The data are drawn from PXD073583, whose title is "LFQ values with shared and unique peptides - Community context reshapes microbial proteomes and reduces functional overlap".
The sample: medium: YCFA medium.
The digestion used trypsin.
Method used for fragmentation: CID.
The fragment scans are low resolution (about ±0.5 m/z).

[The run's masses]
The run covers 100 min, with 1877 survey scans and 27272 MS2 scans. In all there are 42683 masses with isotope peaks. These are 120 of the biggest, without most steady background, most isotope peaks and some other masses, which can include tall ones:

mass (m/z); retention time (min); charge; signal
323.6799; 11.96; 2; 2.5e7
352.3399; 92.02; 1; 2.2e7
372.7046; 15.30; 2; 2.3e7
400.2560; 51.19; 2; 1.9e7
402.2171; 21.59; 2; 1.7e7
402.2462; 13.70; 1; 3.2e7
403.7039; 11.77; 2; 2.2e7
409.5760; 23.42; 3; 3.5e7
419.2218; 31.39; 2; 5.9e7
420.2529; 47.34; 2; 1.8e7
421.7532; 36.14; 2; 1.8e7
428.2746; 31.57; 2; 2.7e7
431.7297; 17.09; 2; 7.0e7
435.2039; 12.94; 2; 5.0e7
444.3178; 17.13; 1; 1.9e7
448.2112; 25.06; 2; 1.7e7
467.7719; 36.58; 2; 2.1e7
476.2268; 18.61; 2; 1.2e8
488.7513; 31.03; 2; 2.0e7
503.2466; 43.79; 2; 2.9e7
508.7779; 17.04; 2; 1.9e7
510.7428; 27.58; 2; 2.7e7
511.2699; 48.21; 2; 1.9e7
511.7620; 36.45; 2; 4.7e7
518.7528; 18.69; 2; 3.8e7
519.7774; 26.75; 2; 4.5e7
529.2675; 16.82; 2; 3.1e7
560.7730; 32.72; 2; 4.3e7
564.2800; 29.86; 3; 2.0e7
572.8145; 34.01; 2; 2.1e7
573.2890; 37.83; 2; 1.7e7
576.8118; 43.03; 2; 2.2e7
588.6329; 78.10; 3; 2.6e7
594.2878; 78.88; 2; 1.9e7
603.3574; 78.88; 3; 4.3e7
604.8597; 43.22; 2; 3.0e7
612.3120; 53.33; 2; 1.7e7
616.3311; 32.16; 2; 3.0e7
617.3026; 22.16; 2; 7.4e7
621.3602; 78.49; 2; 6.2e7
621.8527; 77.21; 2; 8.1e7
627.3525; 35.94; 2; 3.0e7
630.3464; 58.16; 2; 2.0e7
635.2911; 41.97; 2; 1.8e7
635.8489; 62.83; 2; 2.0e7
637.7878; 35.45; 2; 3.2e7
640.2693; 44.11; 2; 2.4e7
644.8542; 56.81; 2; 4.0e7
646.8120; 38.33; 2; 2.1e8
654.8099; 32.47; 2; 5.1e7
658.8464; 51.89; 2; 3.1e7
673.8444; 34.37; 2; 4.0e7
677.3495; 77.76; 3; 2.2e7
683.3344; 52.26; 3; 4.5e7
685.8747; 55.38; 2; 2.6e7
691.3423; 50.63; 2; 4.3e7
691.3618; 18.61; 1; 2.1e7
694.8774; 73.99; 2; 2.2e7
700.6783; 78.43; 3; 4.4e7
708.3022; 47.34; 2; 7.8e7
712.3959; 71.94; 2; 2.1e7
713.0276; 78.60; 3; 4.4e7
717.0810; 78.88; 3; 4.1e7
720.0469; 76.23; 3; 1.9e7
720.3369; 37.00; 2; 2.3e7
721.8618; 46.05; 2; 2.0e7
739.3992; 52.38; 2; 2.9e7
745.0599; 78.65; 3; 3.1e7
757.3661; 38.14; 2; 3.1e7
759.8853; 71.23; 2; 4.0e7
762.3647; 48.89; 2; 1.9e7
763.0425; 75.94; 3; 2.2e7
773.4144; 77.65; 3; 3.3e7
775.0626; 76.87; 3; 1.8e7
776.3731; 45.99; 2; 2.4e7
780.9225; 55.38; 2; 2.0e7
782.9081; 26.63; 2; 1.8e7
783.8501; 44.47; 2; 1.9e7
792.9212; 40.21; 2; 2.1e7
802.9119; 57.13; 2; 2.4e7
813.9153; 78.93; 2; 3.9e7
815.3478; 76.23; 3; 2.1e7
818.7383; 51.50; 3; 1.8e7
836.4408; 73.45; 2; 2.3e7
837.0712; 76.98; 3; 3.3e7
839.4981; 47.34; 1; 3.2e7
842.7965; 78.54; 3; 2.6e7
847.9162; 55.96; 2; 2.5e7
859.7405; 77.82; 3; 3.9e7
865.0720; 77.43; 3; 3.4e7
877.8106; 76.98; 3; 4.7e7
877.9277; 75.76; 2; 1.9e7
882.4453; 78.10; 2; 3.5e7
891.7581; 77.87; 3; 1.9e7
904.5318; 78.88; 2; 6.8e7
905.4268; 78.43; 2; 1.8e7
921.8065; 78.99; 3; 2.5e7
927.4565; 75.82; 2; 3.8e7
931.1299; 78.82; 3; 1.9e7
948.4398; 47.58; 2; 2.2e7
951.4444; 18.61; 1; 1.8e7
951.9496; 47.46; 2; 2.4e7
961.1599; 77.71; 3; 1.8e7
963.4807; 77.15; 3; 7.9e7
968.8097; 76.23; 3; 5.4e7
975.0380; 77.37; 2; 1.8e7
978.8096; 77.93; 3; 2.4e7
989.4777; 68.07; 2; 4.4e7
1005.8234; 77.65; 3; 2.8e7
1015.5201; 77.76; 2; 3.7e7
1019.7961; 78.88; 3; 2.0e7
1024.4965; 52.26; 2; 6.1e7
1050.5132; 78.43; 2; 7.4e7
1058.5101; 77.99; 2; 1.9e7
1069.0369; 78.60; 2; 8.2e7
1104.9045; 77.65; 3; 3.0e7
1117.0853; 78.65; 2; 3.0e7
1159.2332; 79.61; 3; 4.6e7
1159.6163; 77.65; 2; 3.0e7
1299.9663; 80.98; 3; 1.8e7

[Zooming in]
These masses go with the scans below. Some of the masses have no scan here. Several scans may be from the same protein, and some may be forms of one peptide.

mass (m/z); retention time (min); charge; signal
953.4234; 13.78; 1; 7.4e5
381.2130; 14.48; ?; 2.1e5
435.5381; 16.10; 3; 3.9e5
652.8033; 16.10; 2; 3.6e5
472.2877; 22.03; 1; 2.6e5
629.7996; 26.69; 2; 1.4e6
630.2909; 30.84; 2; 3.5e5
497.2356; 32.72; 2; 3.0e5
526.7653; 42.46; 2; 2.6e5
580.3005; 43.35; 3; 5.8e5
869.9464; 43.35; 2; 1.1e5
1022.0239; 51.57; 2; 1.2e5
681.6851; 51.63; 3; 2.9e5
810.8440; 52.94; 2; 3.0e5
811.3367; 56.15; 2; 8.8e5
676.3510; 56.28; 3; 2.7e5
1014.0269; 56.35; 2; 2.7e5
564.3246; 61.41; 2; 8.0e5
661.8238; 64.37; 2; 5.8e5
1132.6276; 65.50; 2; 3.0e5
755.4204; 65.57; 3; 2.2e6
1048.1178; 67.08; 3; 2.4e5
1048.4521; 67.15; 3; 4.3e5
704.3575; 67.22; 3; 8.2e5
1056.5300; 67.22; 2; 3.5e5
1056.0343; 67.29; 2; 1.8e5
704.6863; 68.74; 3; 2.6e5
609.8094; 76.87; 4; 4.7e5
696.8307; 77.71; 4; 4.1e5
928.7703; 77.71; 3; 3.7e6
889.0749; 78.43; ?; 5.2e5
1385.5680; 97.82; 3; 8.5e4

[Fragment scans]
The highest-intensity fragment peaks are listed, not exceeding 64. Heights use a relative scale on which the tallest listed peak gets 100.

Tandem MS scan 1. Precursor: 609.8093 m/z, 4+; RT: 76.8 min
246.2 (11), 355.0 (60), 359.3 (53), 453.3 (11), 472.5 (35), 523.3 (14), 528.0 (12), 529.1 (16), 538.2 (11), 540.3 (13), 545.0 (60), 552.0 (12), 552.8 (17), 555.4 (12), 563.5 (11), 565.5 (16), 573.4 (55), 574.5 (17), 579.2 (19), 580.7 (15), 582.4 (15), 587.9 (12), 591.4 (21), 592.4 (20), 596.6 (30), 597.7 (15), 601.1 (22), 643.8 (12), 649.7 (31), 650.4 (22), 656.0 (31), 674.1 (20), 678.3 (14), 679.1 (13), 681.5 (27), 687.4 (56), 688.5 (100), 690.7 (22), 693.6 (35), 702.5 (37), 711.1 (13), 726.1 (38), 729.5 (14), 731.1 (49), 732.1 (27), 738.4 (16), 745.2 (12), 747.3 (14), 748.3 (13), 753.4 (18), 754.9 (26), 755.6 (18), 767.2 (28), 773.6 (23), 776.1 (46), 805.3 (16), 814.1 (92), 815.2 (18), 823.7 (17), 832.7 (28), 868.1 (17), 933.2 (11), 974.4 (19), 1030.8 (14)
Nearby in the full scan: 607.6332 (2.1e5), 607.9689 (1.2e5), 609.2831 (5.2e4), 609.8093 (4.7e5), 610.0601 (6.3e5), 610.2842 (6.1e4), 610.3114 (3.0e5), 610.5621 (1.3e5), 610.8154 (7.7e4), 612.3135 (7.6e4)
Best match: EILDEYATKDDAEGLAETILAR - very high, 99%
Matched peaks: 246.2 y2 +AR | 359.3 y3 +L | 472.5 y4 +I | 573.4 y5 +T | 702.5 y6 +E | 773.6 y7 +A | 687.4 y13 2+ | 776.1 b14 2+ | 832.7 b15 2+ +L | 868.1 b16 2+ +A | 555.4 y5-H2O | 755.6 y7-H2O | 453.3 b4-H2O | 574.5 y5 M+1

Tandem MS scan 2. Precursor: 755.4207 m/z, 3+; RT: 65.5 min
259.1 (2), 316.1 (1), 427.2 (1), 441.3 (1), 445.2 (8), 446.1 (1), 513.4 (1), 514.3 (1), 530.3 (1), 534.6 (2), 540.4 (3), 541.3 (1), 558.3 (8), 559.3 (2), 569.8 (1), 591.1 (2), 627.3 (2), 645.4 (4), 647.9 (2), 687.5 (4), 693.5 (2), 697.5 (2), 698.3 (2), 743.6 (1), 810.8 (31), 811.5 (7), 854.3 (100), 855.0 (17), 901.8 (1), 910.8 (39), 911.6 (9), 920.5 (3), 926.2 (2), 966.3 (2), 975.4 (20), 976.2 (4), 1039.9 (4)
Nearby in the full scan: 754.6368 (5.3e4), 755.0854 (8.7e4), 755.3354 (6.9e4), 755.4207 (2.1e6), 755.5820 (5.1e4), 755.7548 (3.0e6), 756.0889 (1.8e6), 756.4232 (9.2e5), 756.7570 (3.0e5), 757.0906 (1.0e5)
Best match: DAEEISPQTLINIKPVQAAVK - very high, 99%
Matched peaks: 591.1 y11 2+ | 810.8 y15 2+ | 854.3 y16 2+ +S | 910.8 y17 2+ +I | 975.4 y18 2+ +E | 1039.9 y19 2+ +E | 693.5 y19 3+ | 445.2 b4 | 558.3 b5 +I | 645.4 b6 +S | 540.4 b5-H2O | 446.1 b4 M+1 | 541.3 b5-H2O M+1 | 559.3 b5 M+1

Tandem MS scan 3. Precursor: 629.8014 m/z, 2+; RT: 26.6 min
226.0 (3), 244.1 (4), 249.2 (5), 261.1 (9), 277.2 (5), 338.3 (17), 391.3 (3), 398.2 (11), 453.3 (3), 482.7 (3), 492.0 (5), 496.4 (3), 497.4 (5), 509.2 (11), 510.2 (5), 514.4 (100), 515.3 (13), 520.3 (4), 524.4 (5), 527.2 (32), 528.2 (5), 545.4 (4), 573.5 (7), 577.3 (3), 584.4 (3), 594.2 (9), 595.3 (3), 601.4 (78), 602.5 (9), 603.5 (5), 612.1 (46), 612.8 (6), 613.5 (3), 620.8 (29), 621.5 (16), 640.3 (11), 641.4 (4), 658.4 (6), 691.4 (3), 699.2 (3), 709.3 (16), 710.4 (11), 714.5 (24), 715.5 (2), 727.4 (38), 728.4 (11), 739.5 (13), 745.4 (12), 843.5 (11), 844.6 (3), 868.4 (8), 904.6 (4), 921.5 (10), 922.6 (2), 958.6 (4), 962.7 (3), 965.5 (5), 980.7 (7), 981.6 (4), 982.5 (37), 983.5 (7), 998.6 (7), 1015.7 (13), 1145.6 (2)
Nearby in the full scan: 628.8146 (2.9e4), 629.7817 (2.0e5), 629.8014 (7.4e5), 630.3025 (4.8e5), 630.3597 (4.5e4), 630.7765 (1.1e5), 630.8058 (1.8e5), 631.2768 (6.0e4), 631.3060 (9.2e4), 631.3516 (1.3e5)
Best match: ENGDELSPGVNK - very high, 99%
Matched peaks: 261.1 y2 +NK | 514.4 y5 +PGV | 601.4 y6 +S | 714.5 y7 +L | 843.5 y8 +E | 958.6 y9 +D | 1015.7 y10 +G | 244.1 b2 +EN | 545.4 b5 +GDE | 658.4 b6 +L | 745.4 b7 +S | 496.4 y5-H2O | 497.4 y5-NH3 | 584.4 y6-NH3 | 398.2 b4-H2O | 527.2 b5-H2O | 640.3 b6-H2O | 727.4 b7-H2O | 620.8 precursor-H2O 2+ | 515.3 y5 M+1 | 602.5 y6 M+1 | 715.5 y7 M+1 | 844.6 y8 M+1

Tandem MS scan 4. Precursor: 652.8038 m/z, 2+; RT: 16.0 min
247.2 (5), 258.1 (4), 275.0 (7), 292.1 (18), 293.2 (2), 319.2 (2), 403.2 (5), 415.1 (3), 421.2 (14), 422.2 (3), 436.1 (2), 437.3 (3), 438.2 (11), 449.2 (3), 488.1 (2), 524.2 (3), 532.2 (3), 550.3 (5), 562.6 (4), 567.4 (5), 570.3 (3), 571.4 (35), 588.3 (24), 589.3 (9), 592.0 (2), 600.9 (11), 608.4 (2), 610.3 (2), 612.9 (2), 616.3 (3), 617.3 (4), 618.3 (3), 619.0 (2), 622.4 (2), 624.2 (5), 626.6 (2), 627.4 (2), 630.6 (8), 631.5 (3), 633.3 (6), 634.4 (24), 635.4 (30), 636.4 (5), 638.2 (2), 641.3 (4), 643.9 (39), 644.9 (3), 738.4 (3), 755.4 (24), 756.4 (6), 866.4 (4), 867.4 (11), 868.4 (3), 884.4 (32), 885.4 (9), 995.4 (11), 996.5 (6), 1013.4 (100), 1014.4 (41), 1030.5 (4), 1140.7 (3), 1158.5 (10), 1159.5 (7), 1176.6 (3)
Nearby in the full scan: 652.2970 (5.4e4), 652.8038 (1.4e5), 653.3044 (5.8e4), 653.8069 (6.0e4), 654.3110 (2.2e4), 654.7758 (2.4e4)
Best match: YKEETSEYQK - very high, 99%
Matched peaks: 438.2 y3 +YQK | 567.4 y4 +E | 755.4 y6 +TS | 884.4 y7 +E | 1013.4 y8 +E | 571.4 y9 2+ +K | 292.1 b2 +YK | 421.2 b3 +E | 867.4 b7 | 1030.5 b8 +Y | 1158.5 b9 +Q | 258.1 y2-NH3 | 866.4 y7-H2O | 995.4 y8-H2O | 403.2 b3-H2O | 532.2 b4-H2O | 633.3 b5-H2O | 634.4 b5-NH3 | 643.9 precursor-H2O 2+ | 422.2 b3 M+1 | 756.4 y6 M+1 | 868.4 b7 M+1 | 885.4 y7 M+1 | 1014.4 y8 M+1 | 1159.5 b9 M+1

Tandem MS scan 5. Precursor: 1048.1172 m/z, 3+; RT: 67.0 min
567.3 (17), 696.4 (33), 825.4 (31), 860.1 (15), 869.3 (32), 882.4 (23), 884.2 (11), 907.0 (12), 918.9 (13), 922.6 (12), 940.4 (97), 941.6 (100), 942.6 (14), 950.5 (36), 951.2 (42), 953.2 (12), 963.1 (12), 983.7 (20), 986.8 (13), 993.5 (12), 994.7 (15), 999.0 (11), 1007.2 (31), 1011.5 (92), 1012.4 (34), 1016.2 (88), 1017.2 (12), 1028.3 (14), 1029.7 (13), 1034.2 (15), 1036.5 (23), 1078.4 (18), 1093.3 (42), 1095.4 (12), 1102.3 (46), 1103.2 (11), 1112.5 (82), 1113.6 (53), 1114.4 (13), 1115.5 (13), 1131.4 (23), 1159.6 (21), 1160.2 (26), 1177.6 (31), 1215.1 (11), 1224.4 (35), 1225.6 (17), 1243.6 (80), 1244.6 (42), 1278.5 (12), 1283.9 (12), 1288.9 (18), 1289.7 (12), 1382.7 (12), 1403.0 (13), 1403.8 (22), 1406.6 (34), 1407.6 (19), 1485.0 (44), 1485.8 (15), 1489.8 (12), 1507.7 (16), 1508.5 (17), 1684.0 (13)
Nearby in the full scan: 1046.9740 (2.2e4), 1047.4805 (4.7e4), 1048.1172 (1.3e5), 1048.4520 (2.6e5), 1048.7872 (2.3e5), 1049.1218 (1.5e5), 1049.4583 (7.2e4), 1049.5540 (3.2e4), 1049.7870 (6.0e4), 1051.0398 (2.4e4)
Best match: VDHTDAENPVVTDEITYMTADEEDNYR - very high, 99%
Matched peaks: 567.3 y4 | 696.4 y5 +E | 825.4 y6 +E | 940.4 y7 +D | 1011.5 y8 +A | 1112.5 y9 +T | 1243.6 y10 +M | 1406.6 y11 +Y | 1507.7 y12 +T | 983.7 y16 2+ | 1131.4 y19 2+ +PVV | 882.4 b8 | 1177.6 b11 +PVV | 1278.5 b12 +T | 869.3 b16 2+ | 950.5 b17 2+ +Y | 1016.2 b18 2+ +M | 1102.3 b20 2+ +TA | 1224.4 b22 2+ +DE | 1288.9 b23 2+ +E | 1403.0 b25 2+ +DN | 1485.0 b26 2+ +Y | 1095.4 y9-NH3 | 860.1 b16-H2O 2+ | 941.6 b17-H2O 2+ | 1007.2 b18-H2O 2+ | 1215.1 b22-H2O 2+ | 1159.6 b21 2+ or b11-H2O | 1012.4 y8 M+1 | 1113.6 y9 M+1 | 1244.6 y10 M+1 | 1407.6 y11 M+1 | 1508.5 y12 M+1

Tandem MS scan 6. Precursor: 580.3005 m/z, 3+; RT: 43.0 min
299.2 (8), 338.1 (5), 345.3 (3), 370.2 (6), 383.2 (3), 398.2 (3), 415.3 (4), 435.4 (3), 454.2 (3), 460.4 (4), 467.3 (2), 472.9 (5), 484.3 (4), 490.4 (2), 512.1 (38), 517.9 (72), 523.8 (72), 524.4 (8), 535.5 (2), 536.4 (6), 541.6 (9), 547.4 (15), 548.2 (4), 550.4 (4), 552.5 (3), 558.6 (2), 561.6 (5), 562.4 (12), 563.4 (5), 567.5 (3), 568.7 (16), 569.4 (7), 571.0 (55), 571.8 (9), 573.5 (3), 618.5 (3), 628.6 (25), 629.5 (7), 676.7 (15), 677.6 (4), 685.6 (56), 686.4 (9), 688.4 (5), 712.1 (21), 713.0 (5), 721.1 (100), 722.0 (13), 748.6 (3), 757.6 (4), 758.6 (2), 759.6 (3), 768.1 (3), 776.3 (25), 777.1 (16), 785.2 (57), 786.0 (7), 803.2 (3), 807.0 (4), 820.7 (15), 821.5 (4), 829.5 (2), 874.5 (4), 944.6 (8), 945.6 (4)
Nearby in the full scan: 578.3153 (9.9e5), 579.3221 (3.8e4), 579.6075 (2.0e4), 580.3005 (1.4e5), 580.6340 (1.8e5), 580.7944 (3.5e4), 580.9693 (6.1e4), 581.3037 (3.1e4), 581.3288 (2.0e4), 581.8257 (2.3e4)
Best match: VAQANTPLDAEGHFIR - very high, 99%
Matched peaks: 435.4 y3 +FIR | 829.5 y7 | 944.6 y8 +D | 472.9 y8 2+ | 628.6 y11 2+ +TPL | 685.6 y12 2+ +N | 721.1 y13 2+ +A | 785.2 y14 2+ +Q | 523.8 y14 3+ | 820.7 y15 2+ +A | 299.2 b3 +VAQ | 370.2 b4 +A | 484.3 b5 +N | 676.7 y12-H2O 2+ | 712.1 y13-H2O 2+ | 945.6 y8 M+1

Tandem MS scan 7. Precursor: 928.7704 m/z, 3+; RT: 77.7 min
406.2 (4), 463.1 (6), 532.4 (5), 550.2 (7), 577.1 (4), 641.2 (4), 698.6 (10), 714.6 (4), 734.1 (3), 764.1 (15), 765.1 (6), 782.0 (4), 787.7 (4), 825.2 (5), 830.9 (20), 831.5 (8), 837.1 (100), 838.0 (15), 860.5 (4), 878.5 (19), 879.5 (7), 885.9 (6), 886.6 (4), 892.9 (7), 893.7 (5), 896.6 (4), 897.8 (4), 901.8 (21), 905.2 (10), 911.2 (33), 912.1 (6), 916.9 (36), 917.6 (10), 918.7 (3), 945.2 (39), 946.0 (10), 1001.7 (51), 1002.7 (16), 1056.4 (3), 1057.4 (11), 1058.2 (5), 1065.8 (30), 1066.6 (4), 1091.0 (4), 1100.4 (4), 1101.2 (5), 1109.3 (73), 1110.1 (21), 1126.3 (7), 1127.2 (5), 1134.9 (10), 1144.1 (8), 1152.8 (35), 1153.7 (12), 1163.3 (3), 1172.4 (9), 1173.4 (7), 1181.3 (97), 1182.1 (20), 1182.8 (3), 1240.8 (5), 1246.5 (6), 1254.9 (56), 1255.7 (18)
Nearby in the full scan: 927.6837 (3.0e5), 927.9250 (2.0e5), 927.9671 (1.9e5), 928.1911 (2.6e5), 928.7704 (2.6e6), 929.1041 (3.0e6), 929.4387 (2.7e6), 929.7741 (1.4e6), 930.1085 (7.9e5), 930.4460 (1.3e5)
Best match: EFFGSSQLSQFMDQNNPLSELTHK - very high, 99%
Matched peaks: 714.6 y6 | 698.6 y12 2+ | 764.1 y13 2+ +M | 901.8 y15 2+ +QF | 945.2 y16 2+ +S | 1001.7 y17 2+ +L | 1065.8 y18 2+ +Q | 1109.3 y19 2+ +S | 1181.3 y21 2+ +GS | 1254.9 y22 2+ +F | 896.6 b8 | 406.2 b3-H2O | 550.2 b5-H2O | 878.5 b8-H2O | 1134.9 b20-H2O 2+ | 837.1 y22 3+ or y14 2+ | 1152.8 y20 2+ or y10 | 879.5 b8-H2O M+1

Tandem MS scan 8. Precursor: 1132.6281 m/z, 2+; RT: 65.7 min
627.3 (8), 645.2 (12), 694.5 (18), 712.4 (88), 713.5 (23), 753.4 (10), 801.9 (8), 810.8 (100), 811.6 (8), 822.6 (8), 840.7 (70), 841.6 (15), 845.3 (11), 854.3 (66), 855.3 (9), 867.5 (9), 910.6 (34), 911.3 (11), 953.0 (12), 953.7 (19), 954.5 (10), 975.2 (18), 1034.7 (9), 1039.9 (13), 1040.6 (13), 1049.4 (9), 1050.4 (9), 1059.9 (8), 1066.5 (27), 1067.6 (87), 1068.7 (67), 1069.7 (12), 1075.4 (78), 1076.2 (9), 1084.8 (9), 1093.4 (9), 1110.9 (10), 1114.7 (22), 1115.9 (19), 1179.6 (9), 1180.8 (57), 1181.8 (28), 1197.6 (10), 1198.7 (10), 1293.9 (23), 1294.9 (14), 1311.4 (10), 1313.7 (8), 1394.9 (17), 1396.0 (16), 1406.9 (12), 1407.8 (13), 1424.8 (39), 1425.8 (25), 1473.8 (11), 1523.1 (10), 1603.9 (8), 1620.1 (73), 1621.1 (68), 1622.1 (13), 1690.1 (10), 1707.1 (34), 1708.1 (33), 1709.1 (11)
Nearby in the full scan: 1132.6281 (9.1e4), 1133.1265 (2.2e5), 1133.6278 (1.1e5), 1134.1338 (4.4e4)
The same neutral mass as scan 2, at another charge and at about the same time. Recurring here: that scan's y15 2+, y16 2+, y17 2+, y18 2+ and y19 2+.
Best match: DAEEISPQTLINIKPVQAAVK - very high, 99%
Matched peaks: 712.4 y7 | 840.7 y8 +K | 953.7 y9 +I | 1067.6 y10 +N | 1180.8 y11 +I | 1293.9 y12 +L | 1394.9 y13 +T | 1523.1 y14 +Q | 1620.1 y15 +P | 810.8 y15 2+ | 1707.1 y16 +S | 854.3 y16 2+ | 910.6 y17 2+ +I | 975.2 y18 2+ +E | 1039.9 y19 2+ +E | 1075.4 y20 2+ +A | 1197.6 b11 | 1424.8 b13 +NI | 694.5 y7-H2O | 822.6 y8-H2O | 627.3 b6-H2O | 1066.5 b10-H2O | 1179.6 b11-H2O | 1406.9 b13-H2O | 1407.8 b13-NH3 | 713.5 y7 M+1 | 841.6 y8 M+1 | 1068.7 y10 M+1 | 1181.8 y11 M+1 | 1294.9 y12 M+1 | 1396.0 y13 M+1 | 1425.8 b13 M+1 | 1621.1 y15 M+1 | 1708.1 y16 M+1

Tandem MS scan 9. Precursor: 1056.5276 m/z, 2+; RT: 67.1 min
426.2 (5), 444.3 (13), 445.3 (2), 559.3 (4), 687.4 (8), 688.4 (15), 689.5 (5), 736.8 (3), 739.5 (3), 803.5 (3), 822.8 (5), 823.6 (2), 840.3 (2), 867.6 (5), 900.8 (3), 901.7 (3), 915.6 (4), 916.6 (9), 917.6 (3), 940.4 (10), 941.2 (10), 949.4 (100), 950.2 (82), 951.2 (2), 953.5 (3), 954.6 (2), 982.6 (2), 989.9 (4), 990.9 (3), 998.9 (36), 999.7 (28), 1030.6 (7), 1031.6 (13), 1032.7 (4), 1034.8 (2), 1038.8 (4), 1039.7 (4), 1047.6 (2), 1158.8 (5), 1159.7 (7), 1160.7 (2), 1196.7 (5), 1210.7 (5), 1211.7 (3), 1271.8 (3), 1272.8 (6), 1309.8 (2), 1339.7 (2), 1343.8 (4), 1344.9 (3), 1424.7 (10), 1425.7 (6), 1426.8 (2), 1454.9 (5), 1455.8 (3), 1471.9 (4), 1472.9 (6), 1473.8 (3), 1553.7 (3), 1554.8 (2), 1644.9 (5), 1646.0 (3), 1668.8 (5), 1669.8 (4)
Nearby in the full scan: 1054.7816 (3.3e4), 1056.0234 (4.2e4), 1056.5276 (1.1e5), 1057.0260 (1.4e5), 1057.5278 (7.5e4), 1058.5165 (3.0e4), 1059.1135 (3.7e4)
Best match: DVPGVGDEALKDLDEN[+0.9840]GVIR - very high, 99%
Matched peaks: 444.3 y4 | 559.3 y5 +N[+0.9840] | 688.4 y6 +E | 803.5 y7 +D | 916.6 y8 +L | 1031.6 y9 +D | 1159.7 y10 +K | 1272.8 y11 +L | 1343.8 y12 +A | 1472.9 y13 +E | 1644.9 y15 +GD | 949.4 y18 2+ +PGV | 998.9 y19 2+ +V | 840.3 b9 | 953.5 b10 +L | 1196.7 b12 +KD | 1309.8 b13 +L | 1424.7 b14 +D | 1553.7 b15 +E | 1668.8 b16 +N[+0.9840] | 1454.9 y13-H2O | 940.4 y18-H2O 2+ | 445.3 y4 M+1 | 689.5 y6 M+1 | 917.6 y8 M+1 | 954.6 b10 M+1 | 1032.7 y9 M+1 | 1160.7 y10 M+1 | 1344.9 y12 M+1 | 1425.7 b14 M+1 | 1473.8 y13 M+1 | 1554.8 b15 M+1 | 1646.0 y15 M+1 | 1669.8 b16 M+1

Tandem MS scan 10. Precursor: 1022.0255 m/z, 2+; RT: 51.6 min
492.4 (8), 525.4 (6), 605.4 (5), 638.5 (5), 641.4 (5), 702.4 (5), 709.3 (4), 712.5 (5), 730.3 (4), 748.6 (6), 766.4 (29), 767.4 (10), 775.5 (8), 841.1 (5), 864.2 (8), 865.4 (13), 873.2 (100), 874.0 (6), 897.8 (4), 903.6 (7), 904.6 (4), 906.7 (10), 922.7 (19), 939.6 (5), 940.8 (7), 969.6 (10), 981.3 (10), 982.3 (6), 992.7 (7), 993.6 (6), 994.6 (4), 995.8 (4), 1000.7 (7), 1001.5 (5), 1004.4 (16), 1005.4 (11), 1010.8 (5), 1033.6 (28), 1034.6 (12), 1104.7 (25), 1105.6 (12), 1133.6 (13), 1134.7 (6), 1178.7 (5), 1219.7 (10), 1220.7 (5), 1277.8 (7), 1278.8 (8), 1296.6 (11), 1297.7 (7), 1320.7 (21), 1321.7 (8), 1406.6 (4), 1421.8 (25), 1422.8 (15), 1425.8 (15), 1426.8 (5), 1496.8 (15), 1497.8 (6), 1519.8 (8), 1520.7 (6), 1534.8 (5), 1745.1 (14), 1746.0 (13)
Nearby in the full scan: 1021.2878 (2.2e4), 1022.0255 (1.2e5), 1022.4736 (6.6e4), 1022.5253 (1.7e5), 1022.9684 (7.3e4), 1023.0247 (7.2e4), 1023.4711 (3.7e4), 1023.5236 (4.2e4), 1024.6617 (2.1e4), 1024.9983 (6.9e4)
Best match: QAVPLLTTDAPAVGTGM[+15.9949]EQK - very high, 99%
Matched peaks: 709.3 y6 | 766.4 y7 +G | 865.4 y8 +V | 1033.6 y10 +PA | 1104.7 y11 +A | 1219.7 y12 +D | 1320.7 y13 +T | 1421.8 y14 +T | 1534.8 y15 +L | 1745.1 y17 +PL | 873.2 y17 2+ | 939.6 b9 | 1010.8 b10 +A | 1178.7 b12 +PA | 1277.8 b13 +V | 702.4 y14-H2O 2+ | 492.4 b5-NH3 | 605.4 b6-NH3 | 992.7 b10-H2O | 922.7 y18 2+ or b9-NH3 | 767.4 y7 M+1 | 1034.6 y10 M+1 | 1105.6 y11 M+1 | 1220.7 y12 M+1 | 1321.7 y13 M+1 | 1422.8 y14 M+1 | 1746.0 y17 M+1

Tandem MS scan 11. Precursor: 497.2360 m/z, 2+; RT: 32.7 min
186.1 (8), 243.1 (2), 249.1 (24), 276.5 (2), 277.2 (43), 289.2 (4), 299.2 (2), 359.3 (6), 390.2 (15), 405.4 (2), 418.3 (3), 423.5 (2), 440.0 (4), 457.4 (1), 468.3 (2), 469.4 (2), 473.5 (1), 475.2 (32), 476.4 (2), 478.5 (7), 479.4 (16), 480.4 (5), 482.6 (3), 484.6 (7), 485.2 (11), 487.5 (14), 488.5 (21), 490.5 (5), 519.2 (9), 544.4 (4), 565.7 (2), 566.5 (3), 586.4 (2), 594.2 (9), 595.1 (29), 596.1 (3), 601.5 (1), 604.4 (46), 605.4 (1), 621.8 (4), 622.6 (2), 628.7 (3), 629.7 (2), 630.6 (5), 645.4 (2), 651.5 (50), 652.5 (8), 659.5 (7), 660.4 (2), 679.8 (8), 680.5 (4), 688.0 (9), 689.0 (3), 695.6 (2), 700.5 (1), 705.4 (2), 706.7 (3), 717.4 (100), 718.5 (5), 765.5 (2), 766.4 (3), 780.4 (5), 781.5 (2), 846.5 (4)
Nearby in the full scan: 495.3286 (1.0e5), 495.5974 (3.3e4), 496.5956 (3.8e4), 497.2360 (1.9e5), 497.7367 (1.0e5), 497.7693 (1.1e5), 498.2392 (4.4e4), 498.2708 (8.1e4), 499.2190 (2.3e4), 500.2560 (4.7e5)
Best match: FEIEGENR - very high, 99%
Matched peaks: 289.2 y2 +NR | 418.3 y3 +E | 475.2 y4 +G | 604.4 y5 +E | 717.4 y6 +I | 359.3 y6 2+ | 846.5 y7 +E | 277.2 b2 +FE | 390.2 b3 +I | 519.2 b4 +E | 705.4 b6 +GE | 586.4 y5-H2O | 249.1 a2 | 488.5 precursor-H2O 2+ | 476.4 y4 M+1 | 605.4 y5 M+1 | 718.5 y6 M+1

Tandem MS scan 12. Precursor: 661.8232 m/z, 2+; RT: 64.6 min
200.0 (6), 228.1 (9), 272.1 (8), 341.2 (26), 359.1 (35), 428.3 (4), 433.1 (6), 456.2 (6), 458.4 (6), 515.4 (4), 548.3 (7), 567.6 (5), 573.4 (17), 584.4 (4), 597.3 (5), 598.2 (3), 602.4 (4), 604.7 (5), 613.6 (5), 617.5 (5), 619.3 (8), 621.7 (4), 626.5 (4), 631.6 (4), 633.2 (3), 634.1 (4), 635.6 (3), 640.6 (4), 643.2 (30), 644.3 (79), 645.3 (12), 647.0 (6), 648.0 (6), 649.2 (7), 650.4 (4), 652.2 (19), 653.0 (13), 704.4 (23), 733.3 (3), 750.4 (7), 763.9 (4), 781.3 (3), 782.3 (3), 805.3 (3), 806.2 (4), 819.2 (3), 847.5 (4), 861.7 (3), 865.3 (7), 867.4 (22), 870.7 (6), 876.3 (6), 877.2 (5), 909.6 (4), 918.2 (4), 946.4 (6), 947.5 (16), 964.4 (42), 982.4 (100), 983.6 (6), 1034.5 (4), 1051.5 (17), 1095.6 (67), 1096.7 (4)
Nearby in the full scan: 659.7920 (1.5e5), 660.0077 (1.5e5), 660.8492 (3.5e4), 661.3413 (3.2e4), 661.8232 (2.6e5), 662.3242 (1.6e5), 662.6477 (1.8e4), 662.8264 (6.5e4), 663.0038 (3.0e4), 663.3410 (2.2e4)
Best match: NLIDYMDVSPR - very high, 99%
Matched peaks: 272.1 y2 +PR | 359.1 y3 +S | 458.4 y4 +V | 573.4 y5 +D | 704.4 y6 +M | 867.4 y7 +Y | 982.4 y8 +D | 1095.6 y9 +I | 548.3 y9 2+ | 228.1 b2 +NL | 341.2 b3 +I | 456.2 b4 +D | 619.3 b5 +Y | 750.4 b6 +M | 865.3 b7 +D | 964.4 b8 +V | 1051.5 b9 +S | 733.3 b6-NH3 | 946.4 b8-H2O | 947.5 b8-NH3 | 1034.5 b9-NH3 | 428.3 a4 | 983.6 y8 M+1 | 1096.7 y9 M+1

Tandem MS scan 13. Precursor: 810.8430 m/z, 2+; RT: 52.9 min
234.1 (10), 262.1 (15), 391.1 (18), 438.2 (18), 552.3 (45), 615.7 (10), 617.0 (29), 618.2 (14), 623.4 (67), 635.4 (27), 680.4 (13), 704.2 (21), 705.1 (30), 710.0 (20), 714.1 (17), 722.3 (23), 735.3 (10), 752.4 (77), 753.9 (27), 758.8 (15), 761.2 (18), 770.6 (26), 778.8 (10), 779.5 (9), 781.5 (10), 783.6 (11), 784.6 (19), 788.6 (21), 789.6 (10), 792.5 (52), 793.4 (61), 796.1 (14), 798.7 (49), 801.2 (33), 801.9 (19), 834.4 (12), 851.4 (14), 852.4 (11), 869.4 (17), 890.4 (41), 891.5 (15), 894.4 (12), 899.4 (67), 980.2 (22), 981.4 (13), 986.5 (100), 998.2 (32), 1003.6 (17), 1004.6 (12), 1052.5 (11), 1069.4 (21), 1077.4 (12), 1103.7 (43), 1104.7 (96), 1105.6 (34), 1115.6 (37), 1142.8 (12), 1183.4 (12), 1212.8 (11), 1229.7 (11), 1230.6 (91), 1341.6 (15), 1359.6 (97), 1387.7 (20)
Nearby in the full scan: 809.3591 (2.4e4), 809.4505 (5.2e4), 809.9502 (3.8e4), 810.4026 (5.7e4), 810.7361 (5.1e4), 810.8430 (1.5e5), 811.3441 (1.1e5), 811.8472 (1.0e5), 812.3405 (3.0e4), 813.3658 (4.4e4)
Best match: NFEDESFEANGFSK - very high, 99%
Matched peaks: 438.2 y4 | 552.3 y5 +N | 623.4 y6 +A | 752.4 y7 +E | 899.4 y8 +F | 986.5 y9 +S | 1115.6 y10 +E | 1230.6 y11 +D | 1359.6 y12 +E | 680.4 y12 2+ | 753.9 y13 2+ +F | 262.1 b2 +NF | 391.1 b3 +E | 635.4 b5 +DE | 722.3 b6 +S | 869.4 b7 +F | 1069.4 b9 +EA | 1183.4 b10 +N | 1387.7 b12 +GF | 735.3 y7-NH3 | 1341.6 y12-H2O | 851.4 b7-H2O | 981.4 b8-NH3 | 1052.5 b9-NH3 | 234.1 y2 or a2 | 801.9 precursor-H2O 2+

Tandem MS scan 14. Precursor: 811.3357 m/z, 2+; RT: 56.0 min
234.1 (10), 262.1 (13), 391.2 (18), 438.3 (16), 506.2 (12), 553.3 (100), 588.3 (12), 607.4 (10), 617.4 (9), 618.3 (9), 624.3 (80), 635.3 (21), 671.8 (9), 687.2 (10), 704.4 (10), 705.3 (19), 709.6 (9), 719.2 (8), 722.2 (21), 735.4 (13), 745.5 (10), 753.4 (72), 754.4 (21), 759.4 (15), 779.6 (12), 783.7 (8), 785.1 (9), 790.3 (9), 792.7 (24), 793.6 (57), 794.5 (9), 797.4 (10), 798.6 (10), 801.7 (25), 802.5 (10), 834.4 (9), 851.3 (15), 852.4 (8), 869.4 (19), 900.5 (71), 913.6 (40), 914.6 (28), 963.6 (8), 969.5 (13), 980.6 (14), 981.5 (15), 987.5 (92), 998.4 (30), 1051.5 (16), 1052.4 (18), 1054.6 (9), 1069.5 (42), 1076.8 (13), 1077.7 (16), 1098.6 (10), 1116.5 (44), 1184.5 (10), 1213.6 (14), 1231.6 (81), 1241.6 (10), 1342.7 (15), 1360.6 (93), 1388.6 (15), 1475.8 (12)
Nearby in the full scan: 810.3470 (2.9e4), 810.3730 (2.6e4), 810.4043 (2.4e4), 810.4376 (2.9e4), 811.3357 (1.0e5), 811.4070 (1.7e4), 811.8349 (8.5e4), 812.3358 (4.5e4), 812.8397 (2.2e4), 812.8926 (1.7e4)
Relative to scan 13, this peptide measures about 0.99 Da heavier. The peaks in common include that scan's b2, b3, b5, b6, b7, b9 and y4.
Best match: NFEDESFEAN[+0.9840]GFSK - very high, 99%
Matched peaks: 438.3 y4 | 553.3 y5 +N[+0.9840] | 624.3 y6 +A | 753.4 y7 +E | 900.5 y8 +F | 987.5 y9 +S | 1116.5 y10 +E | 1231.6 y11 +D | 1360.6 y12 +E | 262.1 b2 +NF | 391.2 b3 +E | 506.2 b4 +D | 635.3 b5 +E | 722.2 b6 +S | 869.4 b7 +F | 998.4 b8 +E | 1069.5 b9 +A | 1184.5 b10 +N[+0.9840] | 1241.6 b11 +G | 1388.6 b12 +F | 735.4 y7-H2O | 969.5 y9-H2O | 617.4 b5-H2O | 705.3 b6-NH3 | 851.3 b7-H2O | 981.5 b8-NH3 | 1051.5 b9-H2O | 1052.4 b9-NH3 | 234.1 a2 or y2

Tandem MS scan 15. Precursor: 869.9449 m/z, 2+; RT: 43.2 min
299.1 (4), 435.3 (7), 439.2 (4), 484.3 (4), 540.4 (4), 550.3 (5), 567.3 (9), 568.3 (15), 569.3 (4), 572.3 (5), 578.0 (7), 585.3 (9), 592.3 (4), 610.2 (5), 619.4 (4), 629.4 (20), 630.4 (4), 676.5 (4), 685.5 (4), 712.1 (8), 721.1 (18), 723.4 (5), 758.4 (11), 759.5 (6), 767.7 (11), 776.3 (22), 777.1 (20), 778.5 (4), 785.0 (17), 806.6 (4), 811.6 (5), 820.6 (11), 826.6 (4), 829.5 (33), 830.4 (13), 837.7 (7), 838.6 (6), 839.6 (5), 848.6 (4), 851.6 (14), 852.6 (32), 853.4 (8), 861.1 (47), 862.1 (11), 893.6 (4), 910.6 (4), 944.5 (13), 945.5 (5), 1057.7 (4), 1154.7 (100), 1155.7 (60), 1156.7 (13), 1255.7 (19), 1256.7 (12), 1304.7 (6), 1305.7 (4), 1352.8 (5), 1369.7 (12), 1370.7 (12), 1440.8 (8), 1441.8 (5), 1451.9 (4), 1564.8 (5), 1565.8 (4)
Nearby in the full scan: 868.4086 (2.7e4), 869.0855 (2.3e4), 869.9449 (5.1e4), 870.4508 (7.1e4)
Same neutral mass as scan 6, at another charge and at about the same time. Recurring here: scan 6's b5, y3, y7, y8, y12 2+, y13 2+, y14 2+ and y15 2+.
Best match: VAQANTPLDAEGHFIR - very high, 99%
Matched peaks: 435.3 y3 +FIR | 572.3 y4 +H | 629.4 y5 +G | 758.4 y6 +E | 829.5 y7 +A | 944.5 y8 +D | 1057.7 y9 +L | 1154.7 y10 +P | 578.0 y10 2+ | 1255.7 y11 +T | 1369.7 y12 +N | 685.5 y12 2+ | 1440.8 y13 +A | 721.1 y13 2+ | 785.0 y14 2+ +Q | 820.6 y15 2+ +A | 299.1 b3 +VAQ | 484.3 b5 +AN | 585.3 b6 +T | 910.6 b9 +PLD | 1304.7 b13 | 1564.8 b15 +FI | 567.3 b6-H2O | 568.3 b6-NH3 | 778.5 b8-NH3 | 893.6 b9-NH3 | 861.1 precursor-H2O 2+ | 569.3 b6-NH3 M+1 | 630.4 y5 M+1 | 759.5 y6 M+1 | 830.4 y7 M+1 | 945.5 y8 M+1 | 1155.7 y10 M+1 | 1256.7 y11 M+1 | 1305.7 b13 M+1 | 1370.7 y12 M+1 | 1441.8 y13 M+1 | 1565.8 b15 M+1

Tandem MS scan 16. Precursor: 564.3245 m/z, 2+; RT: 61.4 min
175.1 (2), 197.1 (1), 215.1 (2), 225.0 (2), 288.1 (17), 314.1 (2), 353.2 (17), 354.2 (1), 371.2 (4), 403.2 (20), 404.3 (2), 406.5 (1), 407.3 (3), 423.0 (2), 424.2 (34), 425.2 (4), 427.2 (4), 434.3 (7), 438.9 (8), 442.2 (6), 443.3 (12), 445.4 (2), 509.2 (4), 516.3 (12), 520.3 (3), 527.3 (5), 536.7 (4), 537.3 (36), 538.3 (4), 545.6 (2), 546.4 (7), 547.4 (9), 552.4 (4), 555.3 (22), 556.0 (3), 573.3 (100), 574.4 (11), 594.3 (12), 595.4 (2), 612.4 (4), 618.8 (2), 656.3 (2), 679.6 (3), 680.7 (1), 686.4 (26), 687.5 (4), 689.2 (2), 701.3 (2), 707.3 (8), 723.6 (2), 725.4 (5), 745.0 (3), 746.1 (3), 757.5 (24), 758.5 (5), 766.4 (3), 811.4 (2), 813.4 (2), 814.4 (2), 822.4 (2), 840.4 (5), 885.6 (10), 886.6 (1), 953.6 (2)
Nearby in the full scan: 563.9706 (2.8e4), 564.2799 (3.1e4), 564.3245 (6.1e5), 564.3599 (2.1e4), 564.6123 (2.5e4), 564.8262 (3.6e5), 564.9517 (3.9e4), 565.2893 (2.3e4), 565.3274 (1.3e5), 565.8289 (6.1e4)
Best match: ELQALGLDIR - very high, 99%
Matched peaks: 175.1 y1 +R | 288.1 y2 +I | 403.2 y3 +D | 516.3 y4 +L | 573.3 y5 +G | 686.4 y6 +L | 757.5 y7 +A | 885.6 y8 +Q | 443.3 y8 2+ | 371.2 b3 +ELQ | 442.2 b4 +A | 612.4 b6 +LG | 725.4 b7 +L | 840.4 b8 +D | 953.6 b9 +I | 353.2 b3-H2O | 424.2 b4-H2O | 537.3 b5-H2O | 594.3 b6-H2O | 707.3 b7-H2O | 822.4 b8-H2O | 215.1 a2 | 527.3 a5 | 404.3 y3 M+1 | 574.4 y5 M+1 | 595.4 b6-H2O M+1 | 687.5 y6 M+1 | 758.5 y7 M+1 | 886.6 y8 M+1

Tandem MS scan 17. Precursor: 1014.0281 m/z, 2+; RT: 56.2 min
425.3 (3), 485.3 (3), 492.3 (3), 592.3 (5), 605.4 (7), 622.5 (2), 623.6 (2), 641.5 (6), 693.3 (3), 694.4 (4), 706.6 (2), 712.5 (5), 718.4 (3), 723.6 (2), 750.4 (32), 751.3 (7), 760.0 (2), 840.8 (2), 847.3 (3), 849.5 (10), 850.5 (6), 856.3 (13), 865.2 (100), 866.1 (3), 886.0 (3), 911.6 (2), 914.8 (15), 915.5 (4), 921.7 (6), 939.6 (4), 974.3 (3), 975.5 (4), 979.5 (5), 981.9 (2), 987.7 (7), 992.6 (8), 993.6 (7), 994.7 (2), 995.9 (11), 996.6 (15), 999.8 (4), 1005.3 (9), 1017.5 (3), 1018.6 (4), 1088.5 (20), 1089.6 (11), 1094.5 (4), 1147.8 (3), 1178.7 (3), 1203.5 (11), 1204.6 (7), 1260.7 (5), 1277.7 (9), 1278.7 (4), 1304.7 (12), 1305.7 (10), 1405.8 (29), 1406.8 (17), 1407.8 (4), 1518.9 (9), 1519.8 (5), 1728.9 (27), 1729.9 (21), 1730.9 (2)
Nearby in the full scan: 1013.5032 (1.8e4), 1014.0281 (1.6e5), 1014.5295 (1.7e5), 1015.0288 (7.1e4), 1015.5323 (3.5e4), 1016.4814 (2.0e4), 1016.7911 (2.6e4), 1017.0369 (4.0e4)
Relative to scan 10, the neutral mass is about 15.99 Da lighter. Recurring here: that scan's b9, b12 and b13. Moved by the same mass: scan 10's y6 to 693.3, y7 to 750.4, y8 to 849.5, y10 to 1017.5, y11 to 1088.5.
Best match: QAVPLLTTDAPAVGTGMEQK - very high, 99%
Matched peaks: 592.3 y5 | 693.3 y6 +T | 750.4 y7 +G | 849.5 y8 +V | 1017.5 y10 +PA | 1088.5 y11 +A | 1203.5 y12 +D | 1304.7 y13 +T | 1405.8 y14 +T | 1518.9 y15 +L | 760.0 y15 2+ | 1728.9 y17 +PL | 865.2 y17 2+ | 914.8 y18 2+ +V | 622.5 b6 | 723.6 b7 +T | 939.6 b9 +TD | 1178.7 b12 +APA | 1277.7 b13 +V | 856.3 y17-H2O 2+ | 492.3 b5-NH3 | 605.4 b6-NH3 | 706.6 b7-NH3 | 992.6 b10-H2O | 1260.7 b13-NH3 | 911.6 a9 | 1005.3 precursor-H2O 2+ | 751.3 y7 M+1 | 850.5 y8 M+1 | 1204.6 y12 M+1 | 1278.7 b13 M+1 | 1305.7 y13 M+1 | 1406.8 y14 M+1 | 1519.8 y15 M+1 | 1729.9 y17 M+1

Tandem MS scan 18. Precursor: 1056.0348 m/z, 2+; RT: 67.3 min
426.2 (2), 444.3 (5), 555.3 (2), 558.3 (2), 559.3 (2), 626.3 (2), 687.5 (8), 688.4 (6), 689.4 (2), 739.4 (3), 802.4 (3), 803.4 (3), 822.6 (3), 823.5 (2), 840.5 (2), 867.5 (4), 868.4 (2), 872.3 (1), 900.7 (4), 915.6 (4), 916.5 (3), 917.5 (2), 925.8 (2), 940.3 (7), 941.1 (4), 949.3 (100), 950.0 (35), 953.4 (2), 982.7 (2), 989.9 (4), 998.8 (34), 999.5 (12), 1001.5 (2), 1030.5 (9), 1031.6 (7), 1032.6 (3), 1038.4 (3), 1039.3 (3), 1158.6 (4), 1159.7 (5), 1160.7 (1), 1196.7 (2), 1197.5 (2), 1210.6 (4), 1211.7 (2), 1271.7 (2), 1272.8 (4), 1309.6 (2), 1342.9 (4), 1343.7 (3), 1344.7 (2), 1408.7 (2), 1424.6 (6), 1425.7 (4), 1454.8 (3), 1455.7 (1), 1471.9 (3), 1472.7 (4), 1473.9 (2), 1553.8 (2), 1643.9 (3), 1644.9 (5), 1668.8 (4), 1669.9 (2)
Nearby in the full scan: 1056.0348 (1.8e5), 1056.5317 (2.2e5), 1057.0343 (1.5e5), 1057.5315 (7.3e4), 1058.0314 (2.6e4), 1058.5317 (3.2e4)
Relative to scan 9, the neutral mass is about 0.99 Da lighter. The peaks in common include scan 9's b10, b12, b13, b14, b15, y4, y18 2+ and y19 2+.
Best match: DVPGVGDEALKDLDENGVIR - very high, 99%
Matched peaks: 444.3 y4 | 558.3 y5 +N | 687.5 y6 +E | 802.4 y7 +D | 915.6 y8 +L | 1030.5 y9 +D | 1158.6 y10 +K | 1271.7 y11 +L | 1342.9 y12 +A | 1471.9 y13 +E | 1643.9 y15 +GD | 900.7 y17 2+ +GV | 949.3 y18 2+ +P | 998.8 y19 2+ +V | 953.4 b10 | 1196.7 b12 +KD | 1309.6 b13 +L | 1424.6 b14 +D | 1553.8 b15 +E | 1454.8 y13-NH3 | 916.5 y8 M+1 | 1031.6 y9 M+1 | 1197.5 b12 M+1 | 1343.7 y12 M+1 | 1425.7 b14 M+1 | 1455.7 y13-NH3 M+1

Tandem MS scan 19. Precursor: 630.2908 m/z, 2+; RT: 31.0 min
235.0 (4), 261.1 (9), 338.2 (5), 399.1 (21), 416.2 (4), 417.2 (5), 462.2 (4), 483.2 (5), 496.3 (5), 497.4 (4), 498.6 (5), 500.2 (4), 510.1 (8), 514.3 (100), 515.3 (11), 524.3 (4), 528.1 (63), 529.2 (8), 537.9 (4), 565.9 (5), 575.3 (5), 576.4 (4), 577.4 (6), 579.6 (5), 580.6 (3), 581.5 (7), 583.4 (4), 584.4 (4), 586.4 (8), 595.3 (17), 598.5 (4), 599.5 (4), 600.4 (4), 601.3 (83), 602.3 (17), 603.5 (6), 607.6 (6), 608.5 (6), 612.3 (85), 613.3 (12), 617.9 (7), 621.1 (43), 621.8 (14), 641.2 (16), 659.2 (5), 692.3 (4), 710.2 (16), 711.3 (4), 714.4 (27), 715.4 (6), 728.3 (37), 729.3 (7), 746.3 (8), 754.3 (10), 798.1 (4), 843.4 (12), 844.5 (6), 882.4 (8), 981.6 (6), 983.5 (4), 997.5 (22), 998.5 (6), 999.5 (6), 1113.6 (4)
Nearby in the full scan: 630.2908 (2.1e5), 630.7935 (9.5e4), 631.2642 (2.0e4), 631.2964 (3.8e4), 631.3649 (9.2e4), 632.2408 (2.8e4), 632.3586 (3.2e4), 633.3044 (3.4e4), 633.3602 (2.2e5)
Against scan 3, the neutral mass is about 0.98 Da heavier. The peaks in common include that scan's y2, y5, y6, y7 and y8.
Best match: EN[+0.9840]GDELSPGVNK - high, 95%
Matched peaks: 261.1 y2 +NK | 514.3 y5 +PGV | 601.3 y6 +S | 714.4 y7 +L | 843.4 y8 +E | 565.9 y11 2+ +N[+0.9840]GD | 659.2 b6 | 746.3 b7 +S | 999.5 b10 +PGV | 496.3 y5-H2O | 583.4 y6-H2O | 584.4 y6-NH3 | 997.5 y10-H2O | 399.1 b4-H2O | 528.1 b5-H2O | 641.2 b6-H2O | 728.3 b7-H2O | 882.4 b9-H2O | 621.1 precursor-H2O 2+ | 515.3 y5 M+1 | 602.3 y6 M+1 | 715.4 y7 M+1 | 844.5 y8 M+1

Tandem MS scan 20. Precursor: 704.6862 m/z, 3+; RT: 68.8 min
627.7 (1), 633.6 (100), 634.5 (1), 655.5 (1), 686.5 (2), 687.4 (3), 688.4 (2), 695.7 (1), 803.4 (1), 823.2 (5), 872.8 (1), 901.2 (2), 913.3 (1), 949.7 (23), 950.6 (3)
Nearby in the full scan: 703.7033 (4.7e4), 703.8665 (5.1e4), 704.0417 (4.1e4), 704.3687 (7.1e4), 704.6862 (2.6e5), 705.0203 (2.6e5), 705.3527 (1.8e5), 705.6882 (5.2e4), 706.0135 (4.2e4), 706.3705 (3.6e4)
Best match: DVPGVGDEALKDLDEN[+0.9840]GVIR - moderate, 80% or anything else - very low, 20%
Matched peaks: 823.2 y15 2+ | 949.7 y18 2+ +PGV | 633.6 y18 3+

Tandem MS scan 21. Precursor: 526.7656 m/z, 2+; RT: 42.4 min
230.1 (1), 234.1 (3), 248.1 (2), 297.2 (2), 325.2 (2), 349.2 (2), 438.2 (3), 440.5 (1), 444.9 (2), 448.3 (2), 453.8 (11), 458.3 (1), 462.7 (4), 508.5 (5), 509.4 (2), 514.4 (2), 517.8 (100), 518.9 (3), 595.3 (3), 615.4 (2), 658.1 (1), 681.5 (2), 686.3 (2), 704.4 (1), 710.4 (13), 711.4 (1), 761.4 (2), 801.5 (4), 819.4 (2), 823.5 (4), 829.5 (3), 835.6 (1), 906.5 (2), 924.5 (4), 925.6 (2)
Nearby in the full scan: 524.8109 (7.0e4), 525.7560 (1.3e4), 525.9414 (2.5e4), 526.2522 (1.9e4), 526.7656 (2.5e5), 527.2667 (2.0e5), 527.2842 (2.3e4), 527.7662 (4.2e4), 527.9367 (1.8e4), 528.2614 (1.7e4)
Best match: AGTIDFVDSK - very high, 99%
Matched peaks: 234.1 y2 +SK | 349.2 y3 +D | 448.3 y4 +V | 595.3 y5 +F | 710.4 y6 +D | 823.5 y7 +I | 924.5 y8 +T | 462.7 y8 2+ | 458.3 b5 | 704.4 b7 +FV | 819.4 b8 +D | 453.8 y8-H2O 2+ | 325.2 b4-H2O | 801.5 b8-H2O | 517.8 precursor-H2O 2+ | 711.4 y6 M+1 | 925.6 y8 M+1

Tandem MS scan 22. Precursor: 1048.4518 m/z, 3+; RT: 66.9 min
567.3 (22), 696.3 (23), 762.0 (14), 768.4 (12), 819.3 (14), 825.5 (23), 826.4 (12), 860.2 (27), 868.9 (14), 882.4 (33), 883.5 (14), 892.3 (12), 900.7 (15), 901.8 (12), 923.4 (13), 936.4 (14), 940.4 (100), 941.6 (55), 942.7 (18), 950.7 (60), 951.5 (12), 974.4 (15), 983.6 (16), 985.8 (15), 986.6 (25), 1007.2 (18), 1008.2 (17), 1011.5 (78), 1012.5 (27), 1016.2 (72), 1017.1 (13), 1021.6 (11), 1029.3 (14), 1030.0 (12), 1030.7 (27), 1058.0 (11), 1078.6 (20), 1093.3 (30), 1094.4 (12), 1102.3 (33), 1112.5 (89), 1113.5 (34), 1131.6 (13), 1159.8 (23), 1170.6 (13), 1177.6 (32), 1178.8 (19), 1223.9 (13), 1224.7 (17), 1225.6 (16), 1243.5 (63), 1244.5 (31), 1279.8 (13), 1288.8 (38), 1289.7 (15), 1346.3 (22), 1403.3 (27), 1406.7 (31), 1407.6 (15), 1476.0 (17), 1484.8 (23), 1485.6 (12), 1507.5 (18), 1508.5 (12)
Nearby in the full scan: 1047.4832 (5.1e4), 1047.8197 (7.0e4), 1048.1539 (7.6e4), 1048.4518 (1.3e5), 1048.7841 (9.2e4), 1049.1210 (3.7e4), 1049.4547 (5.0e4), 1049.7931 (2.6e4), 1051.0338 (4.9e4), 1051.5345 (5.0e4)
Best match: VDHTDAENPVVTDEITYMTADEEDNYR at M+1 - high, 90%
Matched peaks: 567.3 y4 | 696.3 y5 +E | 825.5 y6 +E | 940.4 y7 +D | 1011.5 y8 +A | 1112.5 y9 +T | 1243.5 y10 +M | 1406.7 y11 +Y | 983.6 y16 2+ | 768.4 b7 | 882.4 b8 +N | 1078.6 b10 +PV | 1177.6 b11 +V | 762.0 b14 2+ +TDE | 868.9 b16 2+ +IT | 950.7 b17 2+ +Y | 1016.2 b18 2+ +M | 1102.3 b20 2+ +TA | 1159.8 b21 2+ +D | 1288.8 b23 2+ +EE | 1346.3 b24 2+ +D | 1403.3 b25 2+ +N | 1484.8 b26 2+ +Y | 860.2 b16-H2O 2+ | 826.4 y6 M+1 | 883.5 b8 M+1 | 941.6 y7 M+1 | 1012.5 y8 M+1 | 1113.5 y9 M+1 | 1178.8 b11 M+1 | 1244.5 y10 M+1 | 1407.6 y11 M+1

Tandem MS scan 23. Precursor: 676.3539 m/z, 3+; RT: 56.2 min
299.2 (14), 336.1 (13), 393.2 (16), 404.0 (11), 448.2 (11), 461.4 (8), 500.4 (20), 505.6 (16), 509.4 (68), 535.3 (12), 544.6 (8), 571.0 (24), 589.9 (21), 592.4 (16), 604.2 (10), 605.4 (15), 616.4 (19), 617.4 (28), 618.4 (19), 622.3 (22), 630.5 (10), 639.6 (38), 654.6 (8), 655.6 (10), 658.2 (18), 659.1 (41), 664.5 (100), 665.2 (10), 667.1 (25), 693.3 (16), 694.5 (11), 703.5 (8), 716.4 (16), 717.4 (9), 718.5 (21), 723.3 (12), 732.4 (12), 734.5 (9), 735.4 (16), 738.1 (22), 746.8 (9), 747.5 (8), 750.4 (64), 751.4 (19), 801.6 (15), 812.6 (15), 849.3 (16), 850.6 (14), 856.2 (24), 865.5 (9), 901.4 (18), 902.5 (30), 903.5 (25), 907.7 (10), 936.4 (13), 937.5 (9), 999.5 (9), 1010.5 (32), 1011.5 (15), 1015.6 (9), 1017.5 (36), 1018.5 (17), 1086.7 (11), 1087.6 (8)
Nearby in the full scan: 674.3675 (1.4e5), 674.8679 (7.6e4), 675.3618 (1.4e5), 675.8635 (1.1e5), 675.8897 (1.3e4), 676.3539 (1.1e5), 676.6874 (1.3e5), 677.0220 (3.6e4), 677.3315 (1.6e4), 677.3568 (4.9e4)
The same neutral mass as scan 17, in a different charge state and at about the same time. Recurring here: scan 17's b6, b7, y5, y6, y7, y8 and y10.
Best match: QAVPLLTTDAPAVGTGMEQK - very high, 99%
Matched peaks: 535.3 y4 | 592.4 y5 +G | 693.3 y6 +T | 750.4 y7 +G | 849.3 y8 +V | 1017.5 y10 +PA | 703.5 y14 2+ | 299.2 b3 +QAV | 622.3 b6 +PLL | 723.3 b7 +T | 1010.5 b10 +TDA | 589.9 b12 2+ +PA | 639.6 b13 2+ +V | 718.5 b15 2+ +GT | 812.6 b17 2+ +GM | 605.4 b6-NH3 | 659.1 b14-H2O 2+ | 509.4 y10 2+ or b5 | 751.4 y7 M+1 | 1011.5 b10 M+1 | 1018.5 y10 M+1

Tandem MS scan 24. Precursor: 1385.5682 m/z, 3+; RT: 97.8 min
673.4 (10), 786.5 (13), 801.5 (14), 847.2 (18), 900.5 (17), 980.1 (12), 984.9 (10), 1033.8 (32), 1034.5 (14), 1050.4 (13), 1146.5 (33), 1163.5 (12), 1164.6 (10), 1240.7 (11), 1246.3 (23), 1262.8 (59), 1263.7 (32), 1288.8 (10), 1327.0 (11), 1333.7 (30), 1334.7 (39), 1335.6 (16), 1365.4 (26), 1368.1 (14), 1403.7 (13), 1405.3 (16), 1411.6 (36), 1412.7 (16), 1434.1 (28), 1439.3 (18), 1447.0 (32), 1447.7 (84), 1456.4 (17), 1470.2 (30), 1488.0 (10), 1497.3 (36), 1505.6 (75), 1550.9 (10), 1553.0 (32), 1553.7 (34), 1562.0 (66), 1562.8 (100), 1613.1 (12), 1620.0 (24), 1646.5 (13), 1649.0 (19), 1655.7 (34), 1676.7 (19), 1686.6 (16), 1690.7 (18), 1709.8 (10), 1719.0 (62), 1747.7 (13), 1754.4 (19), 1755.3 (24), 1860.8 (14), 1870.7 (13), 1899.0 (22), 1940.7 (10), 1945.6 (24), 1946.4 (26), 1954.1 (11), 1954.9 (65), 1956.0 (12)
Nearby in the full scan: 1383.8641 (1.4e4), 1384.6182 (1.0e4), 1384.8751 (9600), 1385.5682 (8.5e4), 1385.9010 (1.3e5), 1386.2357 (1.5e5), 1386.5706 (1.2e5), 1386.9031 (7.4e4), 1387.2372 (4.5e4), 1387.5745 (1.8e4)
Best match: QKFDEESGELVADEDEFSDGFDDFDAAIDAQADDGIND - high, 90%
Matched peaks: 1033.8 y10 | 1146.5 y11 +I | 1288.8 y13 +AA | 1403.7 y14 +D | 1550.9 y15 +F | 1050.4 b9 | 1163.5 b10 +L | 1262.8 b11 +V | 1333.7 b12 +A | 1434.1 b25 2+ | 1505.6 b27 2+ +AA | 1562.0 b28 2+ +I | 1719.0 b31 2+ +DAQ | 1754.4 b32 2+ +A | 900.5 y9-H2O | 1553.0 b28-H2O 2+ | 1709.8 b31-H2O 2+ | 1945.6 b36-H2O 2+ | 847.2 b15 2+ or y8 | 1164.6 b10 M+1 | 1263.7 b11 M+1

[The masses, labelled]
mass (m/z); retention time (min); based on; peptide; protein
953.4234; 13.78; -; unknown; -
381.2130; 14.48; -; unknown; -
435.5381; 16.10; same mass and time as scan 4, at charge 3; YKEETSEYQK; rpoB
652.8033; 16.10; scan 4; YKEETSEYQK; rpoB
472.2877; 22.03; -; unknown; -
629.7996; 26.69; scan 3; ENGDELSPGVNK; rpoB
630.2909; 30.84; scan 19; EN[+0.9840]GDELSPGVNK; rpoB
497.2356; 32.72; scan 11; FEIEGENR; rpoB
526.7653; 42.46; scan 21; AGTIDFVDSK; rpoB
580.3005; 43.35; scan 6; VAQANTPLDAEGHFIR; rpoB
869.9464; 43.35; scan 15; VAQANTPLDAEGHFIR; rpoB
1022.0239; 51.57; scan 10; QAVPLLTTDAPAVGTGM[+15.9949]EQK; rpoB
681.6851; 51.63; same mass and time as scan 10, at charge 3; QAVPLLTTDAPAVGTGM[+15.9949]EQK; rpoB
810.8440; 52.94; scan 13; NFEDESFEANGFSK; rpoB
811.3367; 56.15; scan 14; NFEDESFEAN[+0.9840]GFSK; rpoB
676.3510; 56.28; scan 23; QAVPLLTTDAPAVGTGMEQK; rpoB
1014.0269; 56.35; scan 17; QAVPLLTTDAPAVGTGMEQK; rpoB
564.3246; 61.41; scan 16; ELQALGLDIR; rpoB
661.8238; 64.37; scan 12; NLIDYMDVSPR; rpoB
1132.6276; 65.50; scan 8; DAEEISPQTLINIKPVQAAVK; rpoB
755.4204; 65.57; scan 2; DAEEISPQTLINIKPVQAAVK; rpoB
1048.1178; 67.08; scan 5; VDHTDAENPVVTDEITYMTADEEDNYR; rpoB
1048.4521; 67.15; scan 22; VDHTDAENPVVTDEITYMTADEEDNYR at M+1; rpoB
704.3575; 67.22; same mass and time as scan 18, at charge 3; DVPGVGDEALKDLDENGVIR; rpoB
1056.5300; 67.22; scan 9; DVPGVGDEALKDLDEN[+0.9840]GVIR; rpoB
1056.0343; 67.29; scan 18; DVPGVGDEALKDLDENGVIR; rpoB
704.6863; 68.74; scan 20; DVPGVGDEALKDLDEN[+0.9840]GVIR (uncertain); rpoB, if the peptide is right
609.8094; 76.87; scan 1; EILDEYATKDDAEGLAETILAR; rpoB
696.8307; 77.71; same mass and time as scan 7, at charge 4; EFFGSSQLSQFMDQNNPLSELTHK; rpoB
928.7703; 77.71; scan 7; EFFGSSQLSQFMDQNNPLSELTHK; rpoB
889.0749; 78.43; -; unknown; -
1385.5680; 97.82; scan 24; QKFDEESGELVADEDEFSDGFDDFDAAIDAQADDGIND; rpoB

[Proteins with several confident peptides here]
- Scans 1, 2, 3, 4, 5, 6, 7, 8, 9, 10, 11, 12, 13, 14, 15, 16, 17, 18, 19, 21, 22, 23 and 24: 15 peptides of DNA-directed RNA polymerase subunit beta (rpoB, A0A1M5ZRY5, Butyrivibrio fibrisolvens). These scans cover residues 373-394, 466-510, 577-619, 626-646, 676-695, 709-718, 834-853, 918-929, 1196-1205, 1229-1236 and 1238-1289 of its 1289 residues. Scan 20 may belong here too.